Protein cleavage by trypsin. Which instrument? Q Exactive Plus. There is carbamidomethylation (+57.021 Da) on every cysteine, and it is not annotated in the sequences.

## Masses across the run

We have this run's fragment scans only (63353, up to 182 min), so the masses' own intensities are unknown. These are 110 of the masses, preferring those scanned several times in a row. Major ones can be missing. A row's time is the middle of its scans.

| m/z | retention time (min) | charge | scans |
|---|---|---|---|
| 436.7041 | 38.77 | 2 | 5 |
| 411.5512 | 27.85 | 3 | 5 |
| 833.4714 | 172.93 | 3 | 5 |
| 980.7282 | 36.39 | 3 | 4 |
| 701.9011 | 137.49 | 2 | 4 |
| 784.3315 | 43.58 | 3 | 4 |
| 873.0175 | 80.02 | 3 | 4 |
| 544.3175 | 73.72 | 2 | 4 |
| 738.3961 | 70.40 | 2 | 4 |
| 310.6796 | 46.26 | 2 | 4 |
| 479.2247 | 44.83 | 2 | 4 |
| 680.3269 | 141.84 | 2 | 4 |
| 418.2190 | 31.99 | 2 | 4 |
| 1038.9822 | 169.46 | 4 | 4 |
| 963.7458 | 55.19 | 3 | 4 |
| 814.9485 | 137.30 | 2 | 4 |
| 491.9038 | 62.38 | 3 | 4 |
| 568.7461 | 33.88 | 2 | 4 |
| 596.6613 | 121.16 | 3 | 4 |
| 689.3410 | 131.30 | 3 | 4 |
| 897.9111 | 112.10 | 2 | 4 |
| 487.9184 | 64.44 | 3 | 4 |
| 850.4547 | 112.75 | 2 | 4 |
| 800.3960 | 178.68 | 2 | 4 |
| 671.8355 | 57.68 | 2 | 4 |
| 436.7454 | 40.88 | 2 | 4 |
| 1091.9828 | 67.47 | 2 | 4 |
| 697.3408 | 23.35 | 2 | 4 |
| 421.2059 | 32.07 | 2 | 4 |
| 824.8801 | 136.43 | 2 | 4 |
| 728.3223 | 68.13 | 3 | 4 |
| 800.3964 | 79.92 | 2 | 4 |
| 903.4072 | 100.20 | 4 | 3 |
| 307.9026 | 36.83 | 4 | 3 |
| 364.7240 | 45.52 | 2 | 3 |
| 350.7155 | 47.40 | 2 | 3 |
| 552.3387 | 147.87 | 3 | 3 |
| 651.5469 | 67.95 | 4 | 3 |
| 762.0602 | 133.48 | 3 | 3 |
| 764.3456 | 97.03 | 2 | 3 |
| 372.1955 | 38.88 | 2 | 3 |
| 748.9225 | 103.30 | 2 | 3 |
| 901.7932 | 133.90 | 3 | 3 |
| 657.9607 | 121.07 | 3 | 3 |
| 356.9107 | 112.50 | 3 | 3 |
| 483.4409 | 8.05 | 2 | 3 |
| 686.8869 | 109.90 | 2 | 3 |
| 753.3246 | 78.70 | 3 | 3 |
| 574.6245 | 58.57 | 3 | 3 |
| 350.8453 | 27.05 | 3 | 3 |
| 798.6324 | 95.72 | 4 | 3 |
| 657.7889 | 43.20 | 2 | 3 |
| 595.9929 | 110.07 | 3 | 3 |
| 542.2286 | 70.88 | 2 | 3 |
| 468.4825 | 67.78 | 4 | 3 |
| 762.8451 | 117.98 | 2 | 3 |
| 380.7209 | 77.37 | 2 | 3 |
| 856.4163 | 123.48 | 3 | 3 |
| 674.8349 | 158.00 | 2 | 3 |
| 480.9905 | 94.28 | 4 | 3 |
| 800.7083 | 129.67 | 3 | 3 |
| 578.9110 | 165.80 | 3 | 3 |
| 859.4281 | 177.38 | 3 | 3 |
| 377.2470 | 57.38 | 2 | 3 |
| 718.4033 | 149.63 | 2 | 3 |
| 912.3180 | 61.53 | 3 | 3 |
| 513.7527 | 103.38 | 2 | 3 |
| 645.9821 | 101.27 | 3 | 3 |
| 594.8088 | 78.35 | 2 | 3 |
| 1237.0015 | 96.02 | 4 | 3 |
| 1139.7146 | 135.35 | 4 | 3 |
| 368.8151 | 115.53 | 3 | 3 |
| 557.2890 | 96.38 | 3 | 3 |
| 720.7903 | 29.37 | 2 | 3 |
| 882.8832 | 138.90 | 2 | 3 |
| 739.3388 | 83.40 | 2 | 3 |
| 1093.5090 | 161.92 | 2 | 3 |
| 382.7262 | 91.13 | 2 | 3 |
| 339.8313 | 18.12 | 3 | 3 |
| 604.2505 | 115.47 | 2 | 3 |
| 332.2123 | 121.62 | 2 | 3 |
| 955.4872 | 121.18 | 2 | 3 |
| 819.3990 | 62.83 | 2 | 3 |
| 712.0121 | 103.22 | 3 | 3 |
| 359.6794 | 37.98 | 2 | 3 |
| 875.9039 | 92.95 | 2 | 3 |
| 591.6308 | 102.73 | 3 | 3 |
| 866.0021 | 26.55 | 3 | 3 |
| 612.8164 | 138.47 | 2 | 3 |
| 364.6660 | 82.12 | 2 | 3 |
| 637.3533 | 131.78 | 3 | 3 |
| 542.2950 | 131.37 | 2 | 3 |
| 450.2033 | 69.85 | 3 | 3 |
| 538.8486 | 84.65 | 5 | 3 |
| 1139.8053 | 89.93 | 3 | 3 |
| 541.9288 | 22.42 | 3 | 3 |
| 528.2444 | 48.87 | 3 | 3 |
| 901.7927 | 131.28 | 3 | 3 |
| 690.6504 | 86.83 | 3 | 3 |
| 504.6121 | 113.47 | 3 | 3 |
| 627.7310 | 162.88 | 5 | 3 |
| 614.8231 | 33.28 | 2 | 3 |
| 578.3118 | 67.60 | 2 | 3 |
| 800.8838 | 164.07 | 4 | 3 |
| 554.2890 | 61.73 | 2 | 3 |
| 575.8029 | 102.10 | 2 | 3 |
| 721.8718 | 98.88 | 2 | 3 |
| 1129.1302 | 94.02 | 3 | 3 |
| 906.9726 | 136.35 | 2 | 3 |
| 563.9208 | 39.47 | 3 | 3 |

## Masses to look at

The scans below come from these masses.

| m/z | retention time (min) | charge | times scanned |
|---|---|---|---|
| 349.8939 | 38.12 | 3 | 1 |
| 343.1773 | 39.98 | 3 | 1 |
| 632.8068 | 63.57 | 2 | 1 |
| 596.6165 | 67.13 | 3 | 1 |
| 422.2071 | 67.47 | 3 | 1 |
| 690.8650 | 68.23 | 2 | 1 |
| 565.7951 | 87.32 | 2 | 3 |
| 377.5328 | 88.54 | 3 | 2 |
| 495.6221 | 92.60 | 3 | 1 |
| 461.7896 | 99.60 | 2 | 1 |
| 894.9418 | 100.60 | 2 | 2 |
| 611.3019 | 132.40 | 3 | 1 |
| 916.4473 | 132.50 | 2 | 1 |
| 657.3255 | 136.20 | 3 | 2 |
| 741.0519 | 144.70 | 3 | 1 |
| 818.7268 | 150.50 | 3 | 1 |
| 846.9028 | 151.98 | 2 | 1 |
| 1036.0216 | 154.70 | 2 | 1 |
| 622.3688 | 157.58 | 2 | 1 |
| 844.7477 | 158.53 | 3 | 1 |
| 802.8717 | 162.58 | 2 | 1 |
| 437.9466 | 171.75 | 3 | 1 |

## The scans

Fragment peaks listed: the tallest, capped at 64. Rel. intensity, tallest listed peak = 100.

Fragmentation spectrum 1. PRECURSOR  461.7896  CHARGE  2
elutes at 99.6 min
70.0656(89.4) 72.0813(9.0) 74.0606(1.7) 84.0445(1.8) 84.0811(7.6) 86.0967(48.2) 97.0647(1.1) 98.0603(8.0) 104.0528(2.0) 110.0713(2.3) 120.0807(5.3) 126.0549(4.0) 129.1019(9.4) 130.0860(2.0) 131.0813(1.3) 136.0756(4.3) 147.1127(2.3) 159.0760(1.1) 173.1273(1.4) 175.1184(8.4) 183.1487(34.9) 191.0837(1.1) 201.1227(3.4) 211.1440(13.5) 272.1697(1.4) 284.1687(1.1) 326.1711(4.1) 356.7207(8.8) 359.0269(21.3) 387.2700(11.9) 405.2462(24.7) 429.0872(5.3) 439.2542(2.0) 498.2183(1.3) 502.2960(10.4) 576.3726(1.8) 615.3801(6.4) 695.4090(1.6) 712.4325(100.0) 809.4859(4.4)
Candidate: LPPIDLVR
Estimated confidence: 0.99
Peak assignments:
- 70.0656: immonium P
- 72.0813: immonium V
- 86.0967: immonium L/I
- 175.1184: y1
- 183.1487: a2
- 211.1440: b2
- 326.1711: PID internal
- 356.7207: y6^2
- 387.2700: y3
- 405.2462: y7^2
- 439.2542: PIDL internal
- 502.2960: y4
- 615.3801: y5
- 695.4090: y6-17
- 712.4325: y6
- 809.4859: y7

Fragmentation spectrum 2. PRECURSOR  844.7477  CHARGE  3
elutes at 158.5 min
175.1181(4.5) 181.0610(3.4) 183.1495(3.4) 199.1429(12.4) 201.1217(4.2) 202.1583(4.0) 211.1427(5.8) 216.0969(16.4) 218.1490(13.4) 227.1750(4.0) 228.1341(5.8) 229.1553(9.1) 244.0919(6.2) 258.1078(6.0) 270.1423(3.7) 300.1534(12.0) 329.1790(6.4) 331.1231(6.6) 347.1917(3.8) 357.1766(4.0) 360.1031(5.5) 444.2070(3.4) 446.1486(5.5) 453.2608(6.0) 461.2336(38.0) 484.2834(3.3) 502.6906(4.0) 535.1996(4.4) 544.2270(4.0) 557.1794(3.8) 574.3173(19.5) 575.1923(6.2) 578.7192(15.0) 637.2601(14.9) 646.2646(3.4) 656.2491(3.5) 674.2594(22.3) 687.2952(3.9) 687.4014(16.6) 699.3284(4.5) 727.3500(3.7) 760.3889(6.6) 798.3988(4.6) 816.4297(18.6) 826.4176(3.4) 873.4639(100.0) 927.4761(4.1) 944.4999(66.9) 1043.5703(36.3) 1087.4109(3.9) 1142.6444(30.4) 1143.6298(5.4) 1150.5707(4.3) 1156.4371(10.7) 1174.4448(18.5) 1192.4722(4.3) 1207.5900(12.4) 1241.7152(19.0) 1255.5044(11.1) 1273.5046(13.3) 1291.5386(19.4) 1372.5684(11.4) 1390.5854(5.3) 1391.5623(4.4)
Candidate: SQDDEVGDGTTSVVVVAGELLNEAK
Estimated confidence: 0.99
Peak assignments:
- 199.1429: VV internal
- 201.1217: y2-17
- 216.0969: b2
- 218.1490: y2
- 227.1750: LL internal
- 228.1341: LN internal
- 244.0919: QD internal
- 258.1078: AGE internal
- 300.1534: GEL internal
- 329.1790: y3-18
- 331.1231: b3
- 347.1917: y3
- 357.1766: LNE internal
- 360.1031: DDE internal
- 444.2070: y4-17
- 446.1486: b4
- 461.2336: y4
- 557.1794: b5-18
- 574.3173: y5
- 575.1923: b5
- 646.2646: a6
- 656.2491: b6-18
- 674.2594: b6
- 687.4014: y6
- 873.4639: y8
- 927.4761: y9-17
- 944.4999: y9
- 1043.5703: y10
- 1087.4109: b11-18
- 1142.6444: y11
- 1174.4448: b12-18
- 1241.7152: y12
- 1273.5046: b13-18
- 1390.5854: b14

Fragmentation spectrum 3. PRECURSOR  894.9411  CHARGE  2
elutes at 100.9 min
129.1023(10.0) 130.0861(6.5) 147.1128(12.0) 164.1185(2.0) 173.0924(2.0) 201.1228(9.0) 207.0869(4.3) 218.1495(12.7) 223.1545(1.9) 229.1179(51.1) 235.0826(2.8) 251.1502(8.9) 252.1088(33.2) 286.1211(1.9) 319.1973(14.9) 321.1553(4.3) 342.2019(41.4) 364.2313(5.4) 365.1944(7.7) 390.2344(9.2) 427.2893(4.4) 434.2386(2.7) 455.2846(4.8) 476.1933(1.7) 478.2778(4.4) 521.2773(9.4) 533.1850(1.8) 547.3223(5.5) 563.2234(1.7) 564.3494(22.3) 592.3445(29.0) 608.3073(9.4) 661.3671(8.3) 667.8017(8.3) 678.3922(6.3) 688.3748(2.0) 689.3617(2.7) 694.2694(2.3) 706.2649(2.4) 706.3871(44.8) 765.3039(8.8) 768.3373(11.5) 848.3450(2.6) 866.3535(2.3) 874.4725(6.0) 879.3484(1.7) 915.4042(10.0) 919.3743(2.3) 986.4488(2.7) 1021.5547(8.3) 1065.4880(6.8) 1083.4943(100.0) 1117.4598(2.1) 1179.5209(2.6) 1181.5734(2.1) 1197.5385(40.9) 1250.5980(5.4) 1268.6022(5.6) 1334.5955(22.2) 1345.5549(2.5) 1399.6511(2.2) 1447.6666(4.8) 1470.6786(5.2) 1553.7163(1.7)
Candidate: VELLHNPAFCSMATAK
Estimated confidence: 0.99
Peak assignments:
- 129.1023: y1-18
- 130.0861: y1-17
- 147.1128: y1
- 173.0924: AT internal
- 201.1228: a2
- 218.1495: y2
- 223.1545: LH-28 internal
- 229.1179: b2
- 251.1502: LH internal
- 252.1088: HN internal
- 319.1973: y3
- 342.2019: b3
- 364.2313: LLH internal
- 365.1944: LHN internal
- 390.2344: y4
- 427.2893: a4
- 455.2846: b4
- 476.1933: PAFC internal
- 478.2778: LLHN internal
- 521.2773: y5
- 563.2234: PAFCS internal
- 564.3494: a5
- 592.3445: b5
- 608.3073: y6
- 667.8017: y12^2
- 678.3922: a6
- 688.3748: b6-18
- 689.3617: b6-17
- 694.2694: PAFCSM internal
- 706.3871: b6
- 768.3373: y7
- 874.4725: b8
- 915.4042: y8
- 986.4488: y9
- 1021.5547: b9
- 1065.4880: y10-18
- 1083.4943: y10
- 1179.5209: y11-18
- 1181.5734: b10
- 1197.5385: y11
- 1250.5980: b11-18
- 1268.6022: b11
- 1334.5955: y12
- 1399.6511: b12
- 1470.6786: b13
- 1553.7163: b14-18

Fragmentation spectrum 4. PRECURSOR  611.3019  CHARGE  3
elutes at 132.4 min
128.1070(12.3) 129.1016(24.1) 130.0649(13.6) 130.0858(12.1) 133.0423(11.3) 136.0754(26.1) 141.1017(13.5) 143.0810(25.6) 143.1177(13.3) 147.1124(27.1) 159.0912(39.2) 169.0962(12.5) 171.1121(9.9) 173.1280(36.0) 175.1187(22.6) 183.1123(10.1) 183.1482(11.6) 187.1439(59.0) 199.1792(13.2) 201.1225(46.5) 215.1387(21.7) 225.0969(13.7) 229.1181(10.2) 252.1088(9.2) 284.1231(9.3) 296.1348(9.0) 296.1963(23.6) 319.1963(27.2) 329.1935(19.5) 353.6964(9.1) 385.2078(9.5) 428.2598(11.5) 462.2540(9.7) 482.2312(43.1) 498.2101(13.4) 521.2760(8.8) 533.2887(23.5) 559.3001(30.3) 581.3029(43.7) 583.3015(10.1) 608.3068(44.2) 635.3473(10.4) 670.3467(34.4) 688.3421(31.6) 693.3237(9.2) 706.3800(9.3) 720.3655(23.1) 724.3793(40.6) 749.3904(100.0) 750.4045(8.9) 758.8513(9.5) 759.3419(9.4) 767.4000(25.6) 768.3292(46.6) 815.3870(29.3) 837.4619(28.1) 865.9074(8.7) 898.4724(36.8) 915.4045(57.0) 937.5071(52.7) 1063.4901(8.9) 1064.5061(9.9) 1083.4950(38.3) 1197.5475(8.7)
Compared with scan 3, this peptide measures about 43.02 Da heavier. Shared peaks include scan 3's y1, y3, y5, y6, y7, y8, y10 and y11. Shifted by that mass: that scan's b3 to 385.2078, b5 to 635.3473, b6 to 749.3904.
Candidate: [Carbamyl]-VELLHNPAFCSMATAK
Estimated confidence: 0.85
Peak assignments:
- 129.1016: y1-18
- 130.0858: y1-17
- 133.0423: immonium C(cam)
- 143.0810: b1
- 147.1124: y1
- 201.1225: y2-17
- 319.1963: y3
- 385.2078: b3
- 521.2760: y5
- 608.3068: y6
- 635.3473: b5
- 749.3904: b6
- 768.3292: y7
- 915.4045: y8
- 1083.4950: y10
- 1197.5475: y11

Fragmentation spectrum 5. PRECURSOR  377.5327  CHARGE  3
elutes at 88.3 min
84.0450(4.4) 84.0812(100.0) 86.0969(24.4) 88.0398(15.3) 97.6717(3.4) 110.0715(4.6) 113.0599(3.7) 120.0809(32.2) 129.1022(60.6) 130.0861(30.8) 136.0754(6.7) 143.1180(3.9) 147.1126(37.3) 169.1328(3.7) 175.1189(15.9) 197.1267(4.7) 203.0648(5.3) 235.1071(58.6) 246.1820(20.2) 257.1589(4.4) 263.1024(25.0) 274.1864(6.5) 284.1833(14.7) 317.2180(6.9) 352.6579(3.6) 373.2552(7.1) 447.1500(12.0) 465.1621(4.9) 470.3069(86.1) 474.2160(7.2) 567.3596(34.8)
Candidate: DFDSVPPVVR
Estimated confidence: 0.99
Peak assignments:
- 88.0398: a1
- 120.0809: immonium F
- 169.1328: VP-28 internal
- 175.1189: y1
- 197.1267: VP internal
- 203.0648: DS internal
- 235.1071: a2
- 257.1589: y2-17
- 263.1024: b2
- 274.1864: y2
- 284.1833: y5^2
- 373.2552: y3
- 447.1500: b4-18
- 465.1621: b4
- 470.3069: y4
- 567.3596: y5

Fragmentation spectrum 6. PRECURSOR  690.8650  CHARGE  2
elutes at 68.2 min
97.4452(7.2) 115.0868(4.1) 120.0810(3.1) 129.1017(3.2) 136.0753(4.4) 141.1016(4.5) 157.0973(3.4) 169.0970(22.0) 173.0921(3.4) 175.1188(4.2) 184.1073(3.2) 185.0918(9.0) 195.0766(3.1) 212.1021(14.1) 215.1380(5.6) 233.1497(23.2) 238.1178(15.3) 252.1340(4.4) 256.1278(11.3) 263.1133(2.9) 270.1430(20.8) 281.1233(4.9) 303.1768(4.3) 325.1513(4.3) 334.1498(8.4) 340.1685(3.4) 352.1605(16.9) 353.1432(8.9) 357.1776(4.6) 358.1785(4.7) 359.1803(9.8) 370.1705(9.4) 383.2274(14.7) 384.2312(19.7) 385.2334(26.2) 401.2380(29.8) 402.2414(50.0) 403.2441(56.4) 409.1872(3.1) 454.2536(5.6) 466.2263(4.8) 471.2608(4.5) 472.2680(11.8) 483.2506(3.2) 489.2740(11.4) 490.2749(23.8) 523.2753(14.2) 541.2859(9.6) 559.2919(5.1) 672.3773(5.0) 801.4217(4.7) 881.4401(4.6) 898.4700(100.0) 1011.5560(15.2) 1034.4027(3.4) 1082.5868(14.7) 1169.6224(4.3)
Candidate: NPSALPQLQEQR
Estimated confidence: 0.99
Peak assignments:
- 175.1188: y1
- 184.1073: a2
- 195.0766: b2-17
- 212.1021: b2
- 238.1178: PSA-18 internal
- 256.1278: PSA internal
- 281.1233: b3-18
- 303.1768: y2
- 352.1605: b4-18
- 353.1432: b4-17
- 370.1705: b4
- 466.2263: b5-17
- 483.2506: b5
- 801.4217: y6
- 881.4401: y7-17
- 898.4700: y7
- 1011.5560: y8
- 1082.5868: y9
- 1169.6224: y10

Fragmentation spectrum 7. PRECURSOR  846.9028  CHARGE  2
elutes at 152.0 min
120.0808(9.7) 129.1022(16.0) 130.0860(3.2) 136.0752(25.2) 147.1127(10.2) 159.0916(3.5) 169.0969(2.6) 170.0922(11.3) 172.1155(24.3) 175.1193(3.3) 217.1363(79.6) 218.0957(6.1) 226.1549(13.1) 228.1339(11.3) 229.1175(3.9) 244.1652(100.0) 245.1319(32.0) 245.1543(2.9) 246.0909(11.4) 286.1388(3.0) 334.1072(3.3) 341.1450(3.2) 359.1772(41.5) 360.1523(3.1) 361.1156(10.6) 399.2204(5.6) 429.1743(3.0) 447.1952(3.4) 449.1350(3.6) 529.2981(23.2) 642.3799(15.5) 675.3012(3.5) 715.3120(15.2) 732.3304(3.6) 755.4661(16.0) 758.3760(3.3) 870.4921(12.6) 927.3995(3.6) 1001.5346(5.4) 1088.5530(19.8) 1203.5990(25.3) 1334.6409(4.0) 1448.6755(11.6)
Candidate: MLNMDSMDLLGIDPK
Estimated confidence: 0.99
Peak assignments:
- 129.1022: y1-18
- 130.0860: y1-17
- 147.1127: y1
- 217.1363: a2
- 218.0957: NM-28 internal
- 226.1549: y2-18
- 228.1339: LN internal
- 229.1175: DL internal
- 244.1652: y2
- 245.1319: b2
- 246.0909: NM internal
- 286.1388: GID internal
- 334.1072: MDS internal
- 359.1772: b3
- 361.1156: NMD internal
- 399.2204: DLLG internal
- 449.1350: DSMD internal
- 529.2981: y5
- 642.3799: y6
- 755.4661: y7
- 870.4921: y8
- 1001.5346: y9
- 1203.5990: y11
- 1448.6755: y13

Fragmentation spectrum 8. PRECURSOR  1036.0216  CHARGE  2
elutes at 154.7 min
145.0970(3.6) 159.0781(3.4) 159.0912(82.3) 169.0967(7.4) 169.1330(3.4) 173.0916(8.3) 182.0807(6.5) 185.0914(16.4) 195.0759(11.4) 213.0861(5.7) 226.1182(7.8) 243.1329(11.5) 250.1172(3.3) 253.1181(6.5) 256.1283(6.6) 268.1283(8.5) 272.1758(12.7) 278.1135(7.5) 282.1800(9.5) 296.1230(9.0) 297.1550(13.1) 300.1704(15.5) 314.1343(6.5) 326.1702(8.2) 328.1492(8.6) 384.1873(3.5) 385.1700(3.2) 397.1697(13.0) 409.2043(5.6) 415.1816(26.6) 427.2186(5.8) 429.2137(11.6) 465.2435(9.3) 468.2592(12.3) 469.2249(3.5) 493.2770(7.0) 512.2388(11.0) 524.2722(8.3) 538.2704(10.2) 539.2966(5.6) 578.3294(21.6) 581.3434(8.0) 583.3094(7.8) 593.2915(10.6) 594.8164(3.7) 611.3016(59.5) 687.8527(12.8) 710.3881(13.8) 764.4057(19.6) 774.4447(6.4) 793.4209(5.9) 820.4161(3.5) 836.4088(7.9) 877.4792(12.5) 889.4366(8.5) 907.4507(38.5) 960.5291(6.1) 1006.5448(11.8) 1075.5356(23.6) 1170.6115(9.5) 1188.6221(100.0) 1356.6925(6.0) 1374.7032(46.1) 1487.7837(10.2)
Candidate: SPTEPVPQAPALWIETTAY
Estimated confidence: 0.98
Peak assignments:
- 145.0970: TA-28 internal
- 159.0912: immonium W
- 169.0967: AP internal
- 173.0916: TA internal
- 182.0807: y1
- 185.0914: b2
- 226.1182: PQ internal
- 243.1329: IE internal
- 253.1181: y2
- 268.1283: b3-18
- 272.1758: LW-28 internal
- 282.1800: PAL internal
- 297.1550: PQA internal
- 300.1704: LW internal
- 326.1702: EPV internal
- 328.1492: PTE internal
- 397.1697: b4-18
- 415.1816: b4
- 427.2186: TEPV internal
- 429.2137: WIE internal
- 465.2435: PQAPA internal
- 468.2592: PALW internal
- 493.2770: PVPQA internal
- 512.2388: b5
- 524.2722: PTEPV internal
- 578.3294: PQAPAL internal
- 581.3434: PALWI internal
- 583.3094: a6
- 593.2915: b6-18
- 611.3016: b6
- 710.3881: PALWIE internal
- 836.4088: b8
- 889.4366: b9-18
- 907.4507: b9
- 1075.5356: b11
- 1170.6115: b12-18
- 1188.6221: b12
- 1356.6925: b13-18
- 1374.7032: b13
- 1487.7837: b14

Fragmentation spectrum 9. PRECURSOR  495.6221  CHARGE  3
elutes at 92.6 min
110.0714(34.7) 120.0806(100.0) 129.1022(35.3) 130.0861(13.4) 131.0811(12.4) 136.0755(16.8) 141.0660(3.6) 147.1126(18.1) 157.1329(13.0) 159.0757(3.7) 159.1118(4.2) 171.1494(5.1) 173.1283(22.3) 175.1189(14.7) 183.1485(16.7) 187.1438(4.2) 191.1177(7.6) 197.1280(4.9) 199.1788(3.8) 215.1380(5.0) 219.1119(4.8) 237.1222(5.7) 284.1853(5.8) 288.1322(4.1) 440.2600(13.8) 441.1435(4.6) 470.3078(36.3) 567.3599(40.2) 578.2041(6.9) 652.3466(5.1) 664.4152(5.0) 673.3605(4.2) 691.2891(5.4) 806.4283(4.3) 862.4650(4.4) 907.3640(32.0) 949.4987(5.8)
Candidate: no peptide assigned

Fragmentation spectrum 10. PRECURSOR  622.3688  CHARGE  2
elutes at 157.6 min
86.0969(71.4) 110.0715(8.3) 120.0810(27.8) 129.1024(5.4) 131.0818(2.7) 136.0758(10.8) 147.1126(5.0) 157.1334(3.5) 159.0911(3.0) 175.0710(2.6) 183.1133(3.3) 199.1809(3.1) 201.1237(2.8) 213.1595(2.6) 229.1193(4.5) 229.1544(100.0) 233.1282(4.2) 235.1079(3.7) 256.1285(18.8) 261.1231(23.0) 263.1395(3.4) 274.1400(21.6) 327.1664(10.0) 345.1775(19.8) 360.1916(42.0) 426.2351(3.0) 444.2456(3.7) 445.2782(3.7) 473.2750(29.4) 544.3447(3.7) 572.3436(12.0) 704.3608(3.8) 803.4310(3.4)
Candidate: SSVAVPYVIVPL
Estimated confidence: 0.99
Peak assignments:
- 86.0969: immonium L/I
- 136.0758: immonium Y
- 175.0710: b2
- 213.1595: VI internal
- 229.1544: y2
- 233.1282: PY-28 internal
- 256.1285: b3-18
- 261.1231: PY internal
- 263.1395: YV internal
- 274.1400: b3
- 327.1664: b4-18
- 345.1775: b4
- 360.1916: VPY internal
- 426.2351: b5-18
- 444.2456: b5
- 473.2750: PYVI internal
- 572.3436: PYVIV internal
- 704.3608: b7
- 803.4310: b8

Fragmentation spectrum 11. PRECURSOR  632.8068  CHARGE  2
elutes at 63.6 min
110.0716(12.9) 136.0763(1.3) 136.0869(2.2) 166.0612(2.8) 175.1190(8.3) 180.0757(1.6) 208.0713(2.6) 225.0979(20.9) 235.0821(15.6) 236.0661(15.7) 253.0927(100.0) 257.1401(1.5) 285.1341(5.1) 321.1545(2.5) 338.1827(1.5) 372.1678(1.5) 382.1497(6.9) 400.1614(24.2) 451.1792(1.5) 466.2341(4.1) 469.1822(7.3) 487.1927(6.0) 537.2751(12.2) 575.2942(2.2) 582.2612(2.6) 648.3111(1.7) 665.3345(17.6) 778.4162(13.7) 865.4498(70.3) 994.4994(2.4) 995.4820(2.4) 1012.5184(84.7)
Candidate: DHFSLQAQYR
Estimated confidence: 0.99
Peak assignments:
- 110.0716: immonium H
- 136.0763: immonium Y
- 175.1190: y1
- 225.0979: a2
- 235.0821: b2-18
- 253.0927: b2
- 257.1401: HF-28 internal
- 285.1341: HF internal
- 321.1545: y2-17
- 338.1827: y2
- 372.1678: a3
- 382.1497: b3-18
- 400.1614: b3
- 466.2341: y3
- 469.1822: b4-18
- 487.1927: b4
- 537.2751: y4
- 575.2942: y9^2
- 582.2612: b5-18
- 648.3111: y5-17
- 665.3345: y5
- 778.4162: y6
- 865.4498: y7
- 994.4994: y8-18
- 995.4820: y8-17
- 1012.5184: y8

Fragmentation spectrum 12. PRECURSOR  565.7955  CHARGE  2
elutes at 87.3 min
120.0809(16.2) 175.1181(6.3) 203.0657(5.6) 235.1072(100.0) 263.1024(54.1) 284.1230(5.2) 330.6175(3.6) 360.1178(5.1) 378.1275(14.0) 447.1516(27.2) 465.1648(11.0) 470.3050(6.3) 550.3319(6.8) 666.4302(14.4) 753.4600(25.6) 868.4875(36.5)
Same neutral mass as scan 5, in a different charge state. Recurring here: scan 5's b2, b4, y1 and y4.
Candidate: DFDSVPPVVR
Estimated confidence: 0.99
Peak assignments:
- 120.0809: immonium F
- 175.1181: y1
- 203.0657: DS internal
- 235.1072: a2
- 263.1024: b2
- 360.1178: b3-18
- 378.1275: b3
- 447.1516: b4-18
- 465.1648: b4
- 470.3050: y4
- 550.3319: y5-17
- 666.4302: y6
- 753.4600: y7
- 868.4875: y8

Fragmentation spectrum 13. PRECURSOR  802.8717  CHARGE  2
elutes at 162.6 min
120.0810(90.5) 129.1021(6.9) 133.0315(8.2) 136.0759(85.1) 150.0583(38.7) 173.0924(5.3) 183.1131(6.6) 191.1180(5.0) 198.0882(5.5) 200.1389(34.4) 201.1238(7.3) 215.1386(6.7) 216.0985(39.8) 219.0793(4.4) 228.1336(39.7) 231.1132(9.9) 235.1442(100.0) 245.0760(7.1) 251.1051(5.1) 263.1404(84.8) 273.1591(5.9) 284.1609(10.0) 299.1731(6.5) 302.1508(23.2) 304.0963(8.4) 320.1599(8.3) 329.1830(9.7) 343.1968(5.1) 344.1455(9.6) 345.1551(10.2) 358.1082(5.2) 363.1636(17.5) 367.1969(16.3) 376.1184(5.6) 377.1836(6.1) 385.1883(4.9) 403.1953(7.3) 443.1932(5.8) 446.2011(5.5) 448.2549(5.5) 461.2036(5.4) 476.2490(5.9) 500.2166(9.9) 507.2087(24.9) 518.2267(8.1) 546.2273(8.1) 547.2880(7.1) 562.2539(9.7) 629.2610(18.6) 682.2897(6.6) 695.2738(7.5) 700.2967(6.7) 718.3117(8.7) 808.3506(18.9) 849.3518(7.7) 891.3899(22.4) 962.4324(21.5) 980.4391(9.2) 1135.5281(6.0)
Candidate: YVEDMGLTAFTNLM
Estimated confidence: 0.99
Peak assignments:
- 120.0810: immonium F
- 136.0759: immonium Y
- 150.0583: y1
- 173.0924: TA internal
- 198.0882: TN-18 internal
- 200.1389: NL-28 internal
- 215.1386: LT internal
- 216.0985: TN internal
- 228.1336: NL internal
- 235.1442: a2
- 245.0760: ED internal
- 263.1404: b2
- 302.1508: MGL internal
- 304.0963: DMG internal
- 320.1599: TAF internal
- 329.1830: TNL internal
- 343.1968: GLTA internal
- 344.1455: VED internal
- 345.1551: FTN-18 internal
- 358.1082: EDM-18 internal
- 363.1636: FTN internal
- 376.1184: EDM internal
- 377.1836: y3
- 461.2036: y4-17
- 476.2490: FTNL internal
- 507.2087: b4
- 695.2738: b6
- 808.3506: b7
- 891.3899: b8-18
- 962.4324: b9-18
- 980.4391: b9

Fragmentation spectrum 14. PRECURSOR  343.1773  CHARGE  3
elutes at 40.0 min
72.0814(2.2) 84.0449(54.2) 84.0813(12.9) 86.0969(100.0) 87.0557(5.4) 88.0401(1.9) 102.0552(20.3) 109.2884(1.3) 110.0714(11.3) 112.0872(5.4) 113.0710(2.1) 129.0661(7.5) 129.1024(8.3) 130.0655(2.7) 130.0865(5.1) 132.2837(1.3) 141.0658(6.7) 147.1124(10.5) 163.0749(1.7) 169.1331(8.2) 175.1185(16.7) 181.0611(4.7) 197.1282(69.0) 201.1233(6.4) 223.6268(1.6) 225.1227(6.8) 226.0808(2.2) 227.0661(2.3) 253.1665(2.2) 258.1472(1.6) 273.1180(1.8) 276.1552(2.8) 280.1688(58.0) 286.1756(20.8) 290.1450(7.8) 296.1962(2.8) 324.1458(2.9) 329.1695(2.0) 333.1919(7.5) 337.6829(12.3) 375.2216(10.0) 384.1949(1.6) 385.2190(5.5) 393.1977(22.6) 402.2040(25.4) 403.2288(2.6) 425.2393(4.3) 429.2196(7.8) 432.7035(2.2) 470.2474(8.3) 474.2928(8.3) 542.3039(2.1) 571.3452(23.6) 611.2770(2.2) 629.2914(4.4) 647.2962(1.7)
Candidate: [Gln->pyro-Glu]-QLDELRDR
Estimated confidence: 0.98
Peak assignments:
- 84.0449: a1
- 86.0969: immonium L/I
- 88.0401: immonium D
- 102.0552: immonium E
- 112.0872: immonium R-17
- 175.1185: y1
- 197.1282: a2
- 223.6268: y3^2
- 225.1227: b2
- 273.1180: y2-17
- 280.1688: y4^2
- 290.1450: y2
- 385.2190: LRD internal
- 393.1977: y6-18^2
- 402.2040: y6^2
- 429.2196: y3-17
- 542.3039: y4-17

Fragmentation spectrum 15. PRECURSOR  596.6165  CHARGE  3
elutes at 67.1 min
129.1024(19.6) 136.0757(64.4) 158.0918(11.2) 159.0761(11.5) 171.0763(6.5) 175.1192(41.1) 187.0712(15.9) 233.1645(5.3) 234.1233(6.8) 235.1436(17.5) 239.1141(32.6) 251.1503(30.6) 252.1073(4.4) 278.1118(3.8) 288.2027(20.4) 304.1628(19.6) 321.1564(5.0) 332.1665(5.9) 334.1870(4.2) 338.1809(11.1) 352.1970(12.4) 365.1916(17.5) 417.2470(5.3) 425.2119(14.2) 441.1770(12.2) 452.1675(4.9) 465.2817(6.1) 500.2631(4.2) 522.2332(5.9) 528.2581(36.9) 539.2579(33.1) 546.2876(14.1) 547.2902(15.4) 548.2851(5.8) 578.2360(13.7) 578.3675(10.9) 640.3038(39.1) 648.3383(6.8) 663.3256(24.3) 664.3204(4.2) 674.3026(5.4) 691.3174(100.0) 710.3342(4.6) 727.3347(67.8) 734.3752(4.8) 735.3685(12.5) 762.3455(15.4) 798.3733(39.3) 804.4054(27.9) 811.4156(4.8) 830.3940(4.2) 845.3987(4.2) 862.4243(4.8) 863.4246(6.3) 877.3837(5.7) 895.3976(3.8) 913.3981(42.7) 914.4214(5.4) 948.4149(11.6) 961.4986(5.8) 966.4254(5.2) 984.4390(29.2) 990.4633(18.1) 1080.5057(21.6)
Candidate: IHNYYIADASTNSYR
Estimated confidence: 0.99
Peak assignments:
- 136.0757: immonium Y
- 158.0918: y1-17
- 159.0761: AS internal
- 175.1192: y1
- 187.0712: AD internal
- 251.1503: b2
- 252.1073: HN internal
- 278.1118: NY internal
- 321.1564: y2-17
- 338.1809: y2
- 365.1916: b3
- 425.2119: y3
- 441.1770: NYY internal
- 500.2631: a4
- 522.2332: y4-17
- 528.2581: b4
- 539.2579: y4
- 578.2360: HNYY internal
- 640.3038: y5
- 663.3256: a5
- 674.3026: b5-17
- 691.3174: b5
- 727.3347: y6
- 798.3733: y7
- 804.4054: b6
- 895.3976: y8-18
- 913.3981: y8
- 966.4254: y9-18
- 984.4390: y9
- 990.4633: b8
- 1080.5057: y10-17

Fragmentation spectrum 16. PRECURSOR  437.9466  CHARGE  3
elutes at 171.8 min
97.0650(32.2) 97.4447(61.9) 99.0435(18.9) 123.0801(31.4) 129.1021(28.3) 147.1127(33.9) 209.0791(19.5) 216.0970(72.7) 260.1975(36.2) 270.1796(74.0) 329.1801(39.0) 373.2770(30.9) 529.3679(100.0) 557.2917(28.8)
Candidate: TNLLDILGVLIK
Estimated confidence: 0.99
Peak assignments:
- 129.1021: y1-18
- 147.1127: y1
- 216.0970: b2
- 260.1975: y2
- 270.1796: LGV internal
- 329.1801: b3
- 373.2770: y3
- 529.3679: y5
- 557.2917: b5

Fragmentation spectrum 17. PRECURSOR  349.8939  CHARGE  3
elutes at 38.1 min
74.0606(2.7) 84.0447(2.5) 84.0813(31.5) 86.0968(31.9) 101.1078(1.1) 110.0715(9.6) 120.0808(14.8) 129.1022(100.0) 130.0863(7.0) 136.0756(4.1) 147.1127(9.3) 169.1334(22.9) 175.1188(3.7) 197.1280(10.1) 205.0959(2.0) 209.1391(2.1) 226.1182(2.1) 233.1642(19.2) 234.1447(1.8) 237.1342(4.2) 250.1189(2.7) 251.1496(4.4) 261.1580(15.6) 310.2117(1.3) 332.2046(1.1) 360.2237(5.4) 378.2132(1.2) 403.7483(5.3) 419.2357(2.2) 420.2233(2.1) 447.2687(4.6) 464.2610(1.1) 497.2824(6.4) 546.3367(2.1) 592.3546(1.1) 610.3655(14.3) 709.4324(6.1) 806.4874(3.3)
Candidate: IKPVLHVNK
Estimated confidence: 0.99
Peak assignments:
- 74.0606: y1^2
- 84.0813: immonium K-17
- 86.0968: immonium L/I
- 101.1078: immonium K
- 110.0715: immonium H
- 129.1022: y1-18
- 130.0863: y1-17
- 147.1127: y1
- 261.1580: y2
- 310.2117: PVL internal
- 360.2237: y3
- 403.7483: y7^2
- 447.2687: PVLH internal
- 464.2610: LHVN internal
- 497.2824: y4
- 546.3367: PVLHV internal
- 610.3655: y5
- 709.4324: y6
- 806.4874: y7

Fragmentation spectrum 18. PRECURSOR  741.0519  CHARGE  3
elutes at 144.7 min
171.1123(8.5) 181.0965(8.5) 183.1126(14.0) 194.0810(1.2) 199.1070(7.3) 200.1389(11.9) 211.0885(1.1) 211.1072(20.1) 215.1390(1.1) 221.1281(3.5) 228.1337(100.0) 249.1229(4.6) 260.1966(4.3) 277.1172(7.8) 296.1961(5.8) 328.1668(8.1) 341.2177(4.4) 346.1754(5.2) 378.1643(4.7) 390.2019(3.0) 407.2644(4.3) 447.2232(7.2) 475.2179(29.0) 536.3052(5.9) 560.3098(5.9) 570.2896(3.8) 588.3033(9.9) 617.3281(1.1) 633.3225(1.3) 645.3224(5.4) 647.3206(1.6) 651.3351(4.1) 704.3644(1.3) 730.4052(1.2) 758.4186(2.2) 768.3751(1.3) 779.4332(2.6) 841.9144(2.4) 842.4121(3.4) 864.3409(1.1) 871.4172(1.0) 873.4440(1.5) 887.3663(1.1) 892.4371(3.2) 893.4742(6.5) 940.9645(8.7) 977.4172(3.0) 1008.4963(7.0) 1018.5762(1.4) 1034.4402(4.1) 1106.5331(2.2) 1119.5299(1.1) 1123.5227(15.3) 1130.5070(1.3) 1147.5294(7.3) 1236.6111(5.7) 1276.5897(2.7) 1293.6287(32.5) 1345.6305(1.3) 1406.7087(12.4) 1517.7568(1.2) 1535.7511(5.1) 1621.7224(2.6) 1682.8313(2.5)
Candidate: LNIPTFEIGIDDNKDEFIK
Estimated confidence: 0.99
Peak assignments:
- 171.1123: IG internal
- 181.0965: PT-18 internal
- 199.1070: PT internal
- 200.1389: a2
- 211.1072: b2-17
- 221.1281: TF-28 internal
- 228.1337: b2
- 249.1229: TF internal
- 260.1966: y2
- 277.1172: FE internal
- 328.1668: PTF-18 internal
- 341.2177: b3
- 346.1754: PTF internal
- 378.1643: TFE internal
- 390.2019: FEI internal
- 407.2644: y3
- 447.2232: FEIG internal
- 475.2179: PTFE internal
- 536.3052: y4
- 588.3033: PTFEI internal
- 633.3225: y5-18
- 645.3224: PTFEIG internal
- 647.3206: y11^2
- 651.3351: y5
- 768.3751: y13^2
- 779.4332: y6
- 841.9144: y14^2
- 842.4121: y14^2+i
- 892.4371: y15^2
- 893.4742: y7
- 940.9645: y16^2
- 1008.4963: y8
- 1123.5227: y9
- 1236.6111: y10
- 1276.5897: y11-17
- 1293.6287: y11
- 1406.7087: y12
- 1517.7568: y13-18
- 1535.7511: y13
- 1682.8313: y14

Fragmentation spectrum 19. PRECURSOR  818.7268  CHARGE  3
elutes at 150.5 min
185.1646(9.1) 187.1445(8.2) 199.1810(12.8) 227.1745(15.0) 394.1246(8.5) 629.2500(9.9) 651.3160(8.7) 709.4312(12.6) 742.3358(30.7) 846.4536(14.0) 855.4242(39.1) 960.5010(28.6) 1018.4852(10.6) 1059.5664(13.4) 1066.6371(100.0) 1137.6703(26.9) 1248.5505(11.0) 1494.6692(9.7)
Candidate: LHMSCIIYDDFVNTNELIEK
Estimated confidence: 0.90
Peak assignments:
- 199.1810: II-28 internal
- 227.1745: II internal
- 394.1246: YDD internal
- 629.2500: b5
- 742.3358: b6
- 846.4536: y7
- 855.4242: b7
- 960.5010: y8
- 1018.4852: b8
- 1059.5664: y9
- 1248.5505: b10
- 1494.6692: b12

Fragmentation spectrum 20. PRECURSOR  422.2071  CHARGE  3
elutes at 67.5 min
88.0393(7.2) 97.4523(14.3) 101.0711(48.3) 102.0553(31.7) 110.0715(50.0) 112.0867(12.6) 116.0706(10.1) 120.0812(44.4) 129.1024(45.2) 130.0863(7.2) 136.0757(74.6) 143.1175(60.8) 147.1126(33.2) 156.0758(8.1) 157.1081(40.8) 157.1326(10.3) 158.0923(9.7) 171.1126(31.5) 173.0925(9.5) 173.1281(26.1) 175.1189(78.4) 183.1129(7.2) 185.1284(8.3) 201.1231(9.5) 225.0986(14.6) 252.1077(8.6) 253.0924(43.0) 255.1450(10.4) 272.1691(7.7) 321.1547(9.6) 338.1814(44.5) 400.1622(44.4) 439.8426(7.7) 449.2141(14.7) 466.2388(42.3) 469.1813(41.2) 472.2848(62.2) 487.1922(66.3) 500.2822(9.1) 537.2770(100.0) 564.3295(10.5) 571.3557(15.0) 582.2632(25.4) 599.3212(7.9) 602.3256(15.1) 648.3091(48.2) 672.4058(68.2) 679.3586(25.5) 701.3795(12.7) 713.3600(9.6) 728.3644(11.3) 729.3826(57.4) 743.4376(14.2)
The same neutral mass as scan 11, in a different charge state, but 4 min later. Shared peaks include that scan's b2, b3, b4, y1, y2, y3 and y4.
Candidate: DHFSLQAQYR
Estimated confidence: 0.99
Peak assignments:
- 88.0393: a1
- 101.0711: immonium Q
- 110.0715: immonium H
- 112.0867: immonium R-17
- 120.0812: immonium F
- 136.0757: immonium Y
- 157.1081: y1-18
- 158.0923: y1-17
- 173.1281: SL-28 internal
- 175.1189: y1
- 183.1129: SL-18 internal
- 201.1231: SL internal
- 225.0986: a2
- 253.0924: b2
- 321.1547: y2-17
- 338.1814: y2
- 400.1622: b3
- 449.2141: y3-17
- 466.2388: y3
- 469.1813: b4-18
- 487.1922: b4
- 537.2770: y4
- 582.2632: b5-18
- 648.3091: y5-17

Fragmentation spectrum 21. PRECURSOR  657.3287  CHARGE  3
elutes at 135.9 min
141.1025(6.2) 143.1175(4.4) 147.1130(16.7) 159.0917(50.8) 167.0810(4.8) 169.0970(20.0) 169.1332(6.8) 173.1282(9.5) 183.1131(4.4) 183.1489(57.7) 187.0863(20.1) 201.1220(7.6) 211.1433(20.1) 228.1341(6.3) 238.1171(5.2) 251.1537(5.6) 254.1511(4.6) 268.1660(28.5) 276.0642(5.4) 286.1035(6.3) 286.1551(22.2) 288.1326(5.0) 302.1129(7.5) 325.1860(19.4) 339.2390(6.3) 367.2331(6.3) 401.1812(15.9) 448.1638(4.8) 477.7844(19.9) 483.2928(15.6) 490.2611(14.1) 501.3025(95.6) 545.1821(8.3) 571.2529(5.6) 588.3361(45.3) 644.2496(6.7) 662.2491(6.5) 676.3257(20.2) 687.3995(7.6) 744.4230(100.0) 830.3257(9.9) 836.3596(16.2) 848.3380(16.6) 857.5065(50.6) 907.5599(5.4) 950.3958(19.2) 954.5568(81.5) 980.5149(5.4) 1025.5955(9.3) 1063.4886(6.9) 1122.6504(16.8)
Candidate: VWDCTWPAPLGVSPGTVK
Estimated confidence: 0.90
Peak assignments:
- 141.1025: PA-28 internal
- 147.1130: y1
- 159.0917: immonium W
- 169.0970: PA internal
- 173.1282: TV-28 internal
- 183.1131: TV-18 internal
- 183.1489: PL-28 internal
- 201.1220: TV internal
- 211.1433: PL internal
- 251.1537: y5^2
- 268.1660: PLG internal
- 276.0642: DC internal
- 286.1551: b2
- 288.1326: TW internal
- 302.1129: WD internal
- 367.2331: PLGV internal
- 401.1812: b3
- 448.1638: CTW internal
- 477.7844: y10^2
- 483.2928: y5-18
- 501.3025: y5
- 588.3361: y6
- 644.2496: b5-18
- 687.3995: y7
- 744.4230: y8
- 830.3257: b6-18
- 848.3380: b6
- 857.5065: y9
- 954.5568: y10
- 1025.5955: y11
- 1122.6504: y12

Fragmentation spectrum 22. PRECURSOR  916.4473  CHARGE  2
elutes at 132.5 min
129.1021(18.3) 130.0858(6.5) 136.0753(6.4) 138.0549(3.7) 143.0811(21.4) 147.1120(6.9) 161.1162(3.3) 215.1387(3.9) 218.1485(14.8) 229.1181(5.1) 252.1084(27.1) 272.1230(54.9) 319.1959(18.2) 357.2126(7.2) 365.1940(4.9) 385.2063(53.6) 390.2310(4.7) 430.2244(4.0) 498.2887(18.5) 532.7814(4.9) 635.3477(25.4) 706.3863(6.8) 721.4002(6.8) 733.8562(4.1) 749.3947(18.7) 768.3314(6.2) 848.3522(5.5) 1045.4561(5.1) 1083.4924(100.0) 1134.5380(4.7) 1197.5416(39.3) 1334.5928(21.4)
Same neutral mass as scan 4, in a different charge state and at about the same time. Shared peaks include scan 4's b3, b5, b6, y1, y3, y7, y10 and y11.
Candidate: [Carbamyl]-VELLHNPAFCSMATAK
Estimated confidence: 0.90
Peak assignments:
- 129.1021: y1-18
- 130.0858: y1-17
- 143.0811: b1
- 147.1120: y1
- 218.1485: y2
- 252.1084: HN internal
- 272.1230: b2
- 319.1959: y3
- 357.2126: a3
- 365.1940: LHN internal
- 385.2063: b3
- 390.2310: y4
- 498.2887: b4
- 532.7814: b9^2
- 635.3477: b5
- 721.4002: a6
- 749.3947: b6
- 768.3314: y7
- 1083.4924: y10
- 1197.5416: y11
- 1334.5928: y12

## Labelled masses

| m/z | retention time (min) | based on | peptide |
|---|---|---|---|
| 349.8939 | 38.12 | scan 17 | IKPVLHVNK |
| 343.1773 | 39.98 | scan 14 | [Gln->pyro-Glu]-QLDELRDR |
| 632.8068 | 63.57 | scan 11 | DHFSLQAQYR |
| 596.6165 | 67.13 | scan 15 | IHNYYIADASTNSYR |
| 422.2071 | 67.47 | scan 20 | DHFSLQAQYR |
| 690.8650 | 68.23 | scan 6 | NPSALPQLQEQR |
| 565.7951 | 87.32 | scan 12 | DFDSVPPVVR |
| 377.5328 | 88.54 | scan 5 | DFDSVPPVVR |
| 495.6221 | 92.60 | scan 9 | unknown |
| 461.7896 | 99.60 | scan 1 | LPPIDLVR |
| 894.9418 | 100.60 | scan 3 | VELLHNPAFCSMATAK |
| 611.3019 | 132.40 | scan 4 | [Carbamyl]-VELLHNPAFCSMATAK |
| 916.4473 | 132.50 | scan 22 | [Carbamyl]-VELLHNPAFCSMATAK |
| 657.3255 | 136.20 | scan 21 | VWDCTWPAPLGVSPGTVK |
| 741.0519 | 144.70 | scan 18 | LNIPTFEIGIDDNKDEFIK |
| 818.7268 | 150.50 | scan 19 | LHMSCIIYDDFVNTNELIEK |
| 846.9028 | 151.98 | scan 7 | MLNMDSMDLLGIDPK |
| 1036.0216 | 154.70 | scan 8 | SPTEPVPQAPALWIETTAY |
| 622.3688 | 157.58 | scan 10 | SSVAVPYVIVPL |
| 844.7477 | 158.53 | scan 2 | SQDDEVGDGTTSVVVVAGELLNEAK |
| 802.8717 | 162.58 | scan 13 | YVEDMGLTAFTNLM |
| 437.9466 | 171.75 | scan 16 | TNLLDILGVLIK |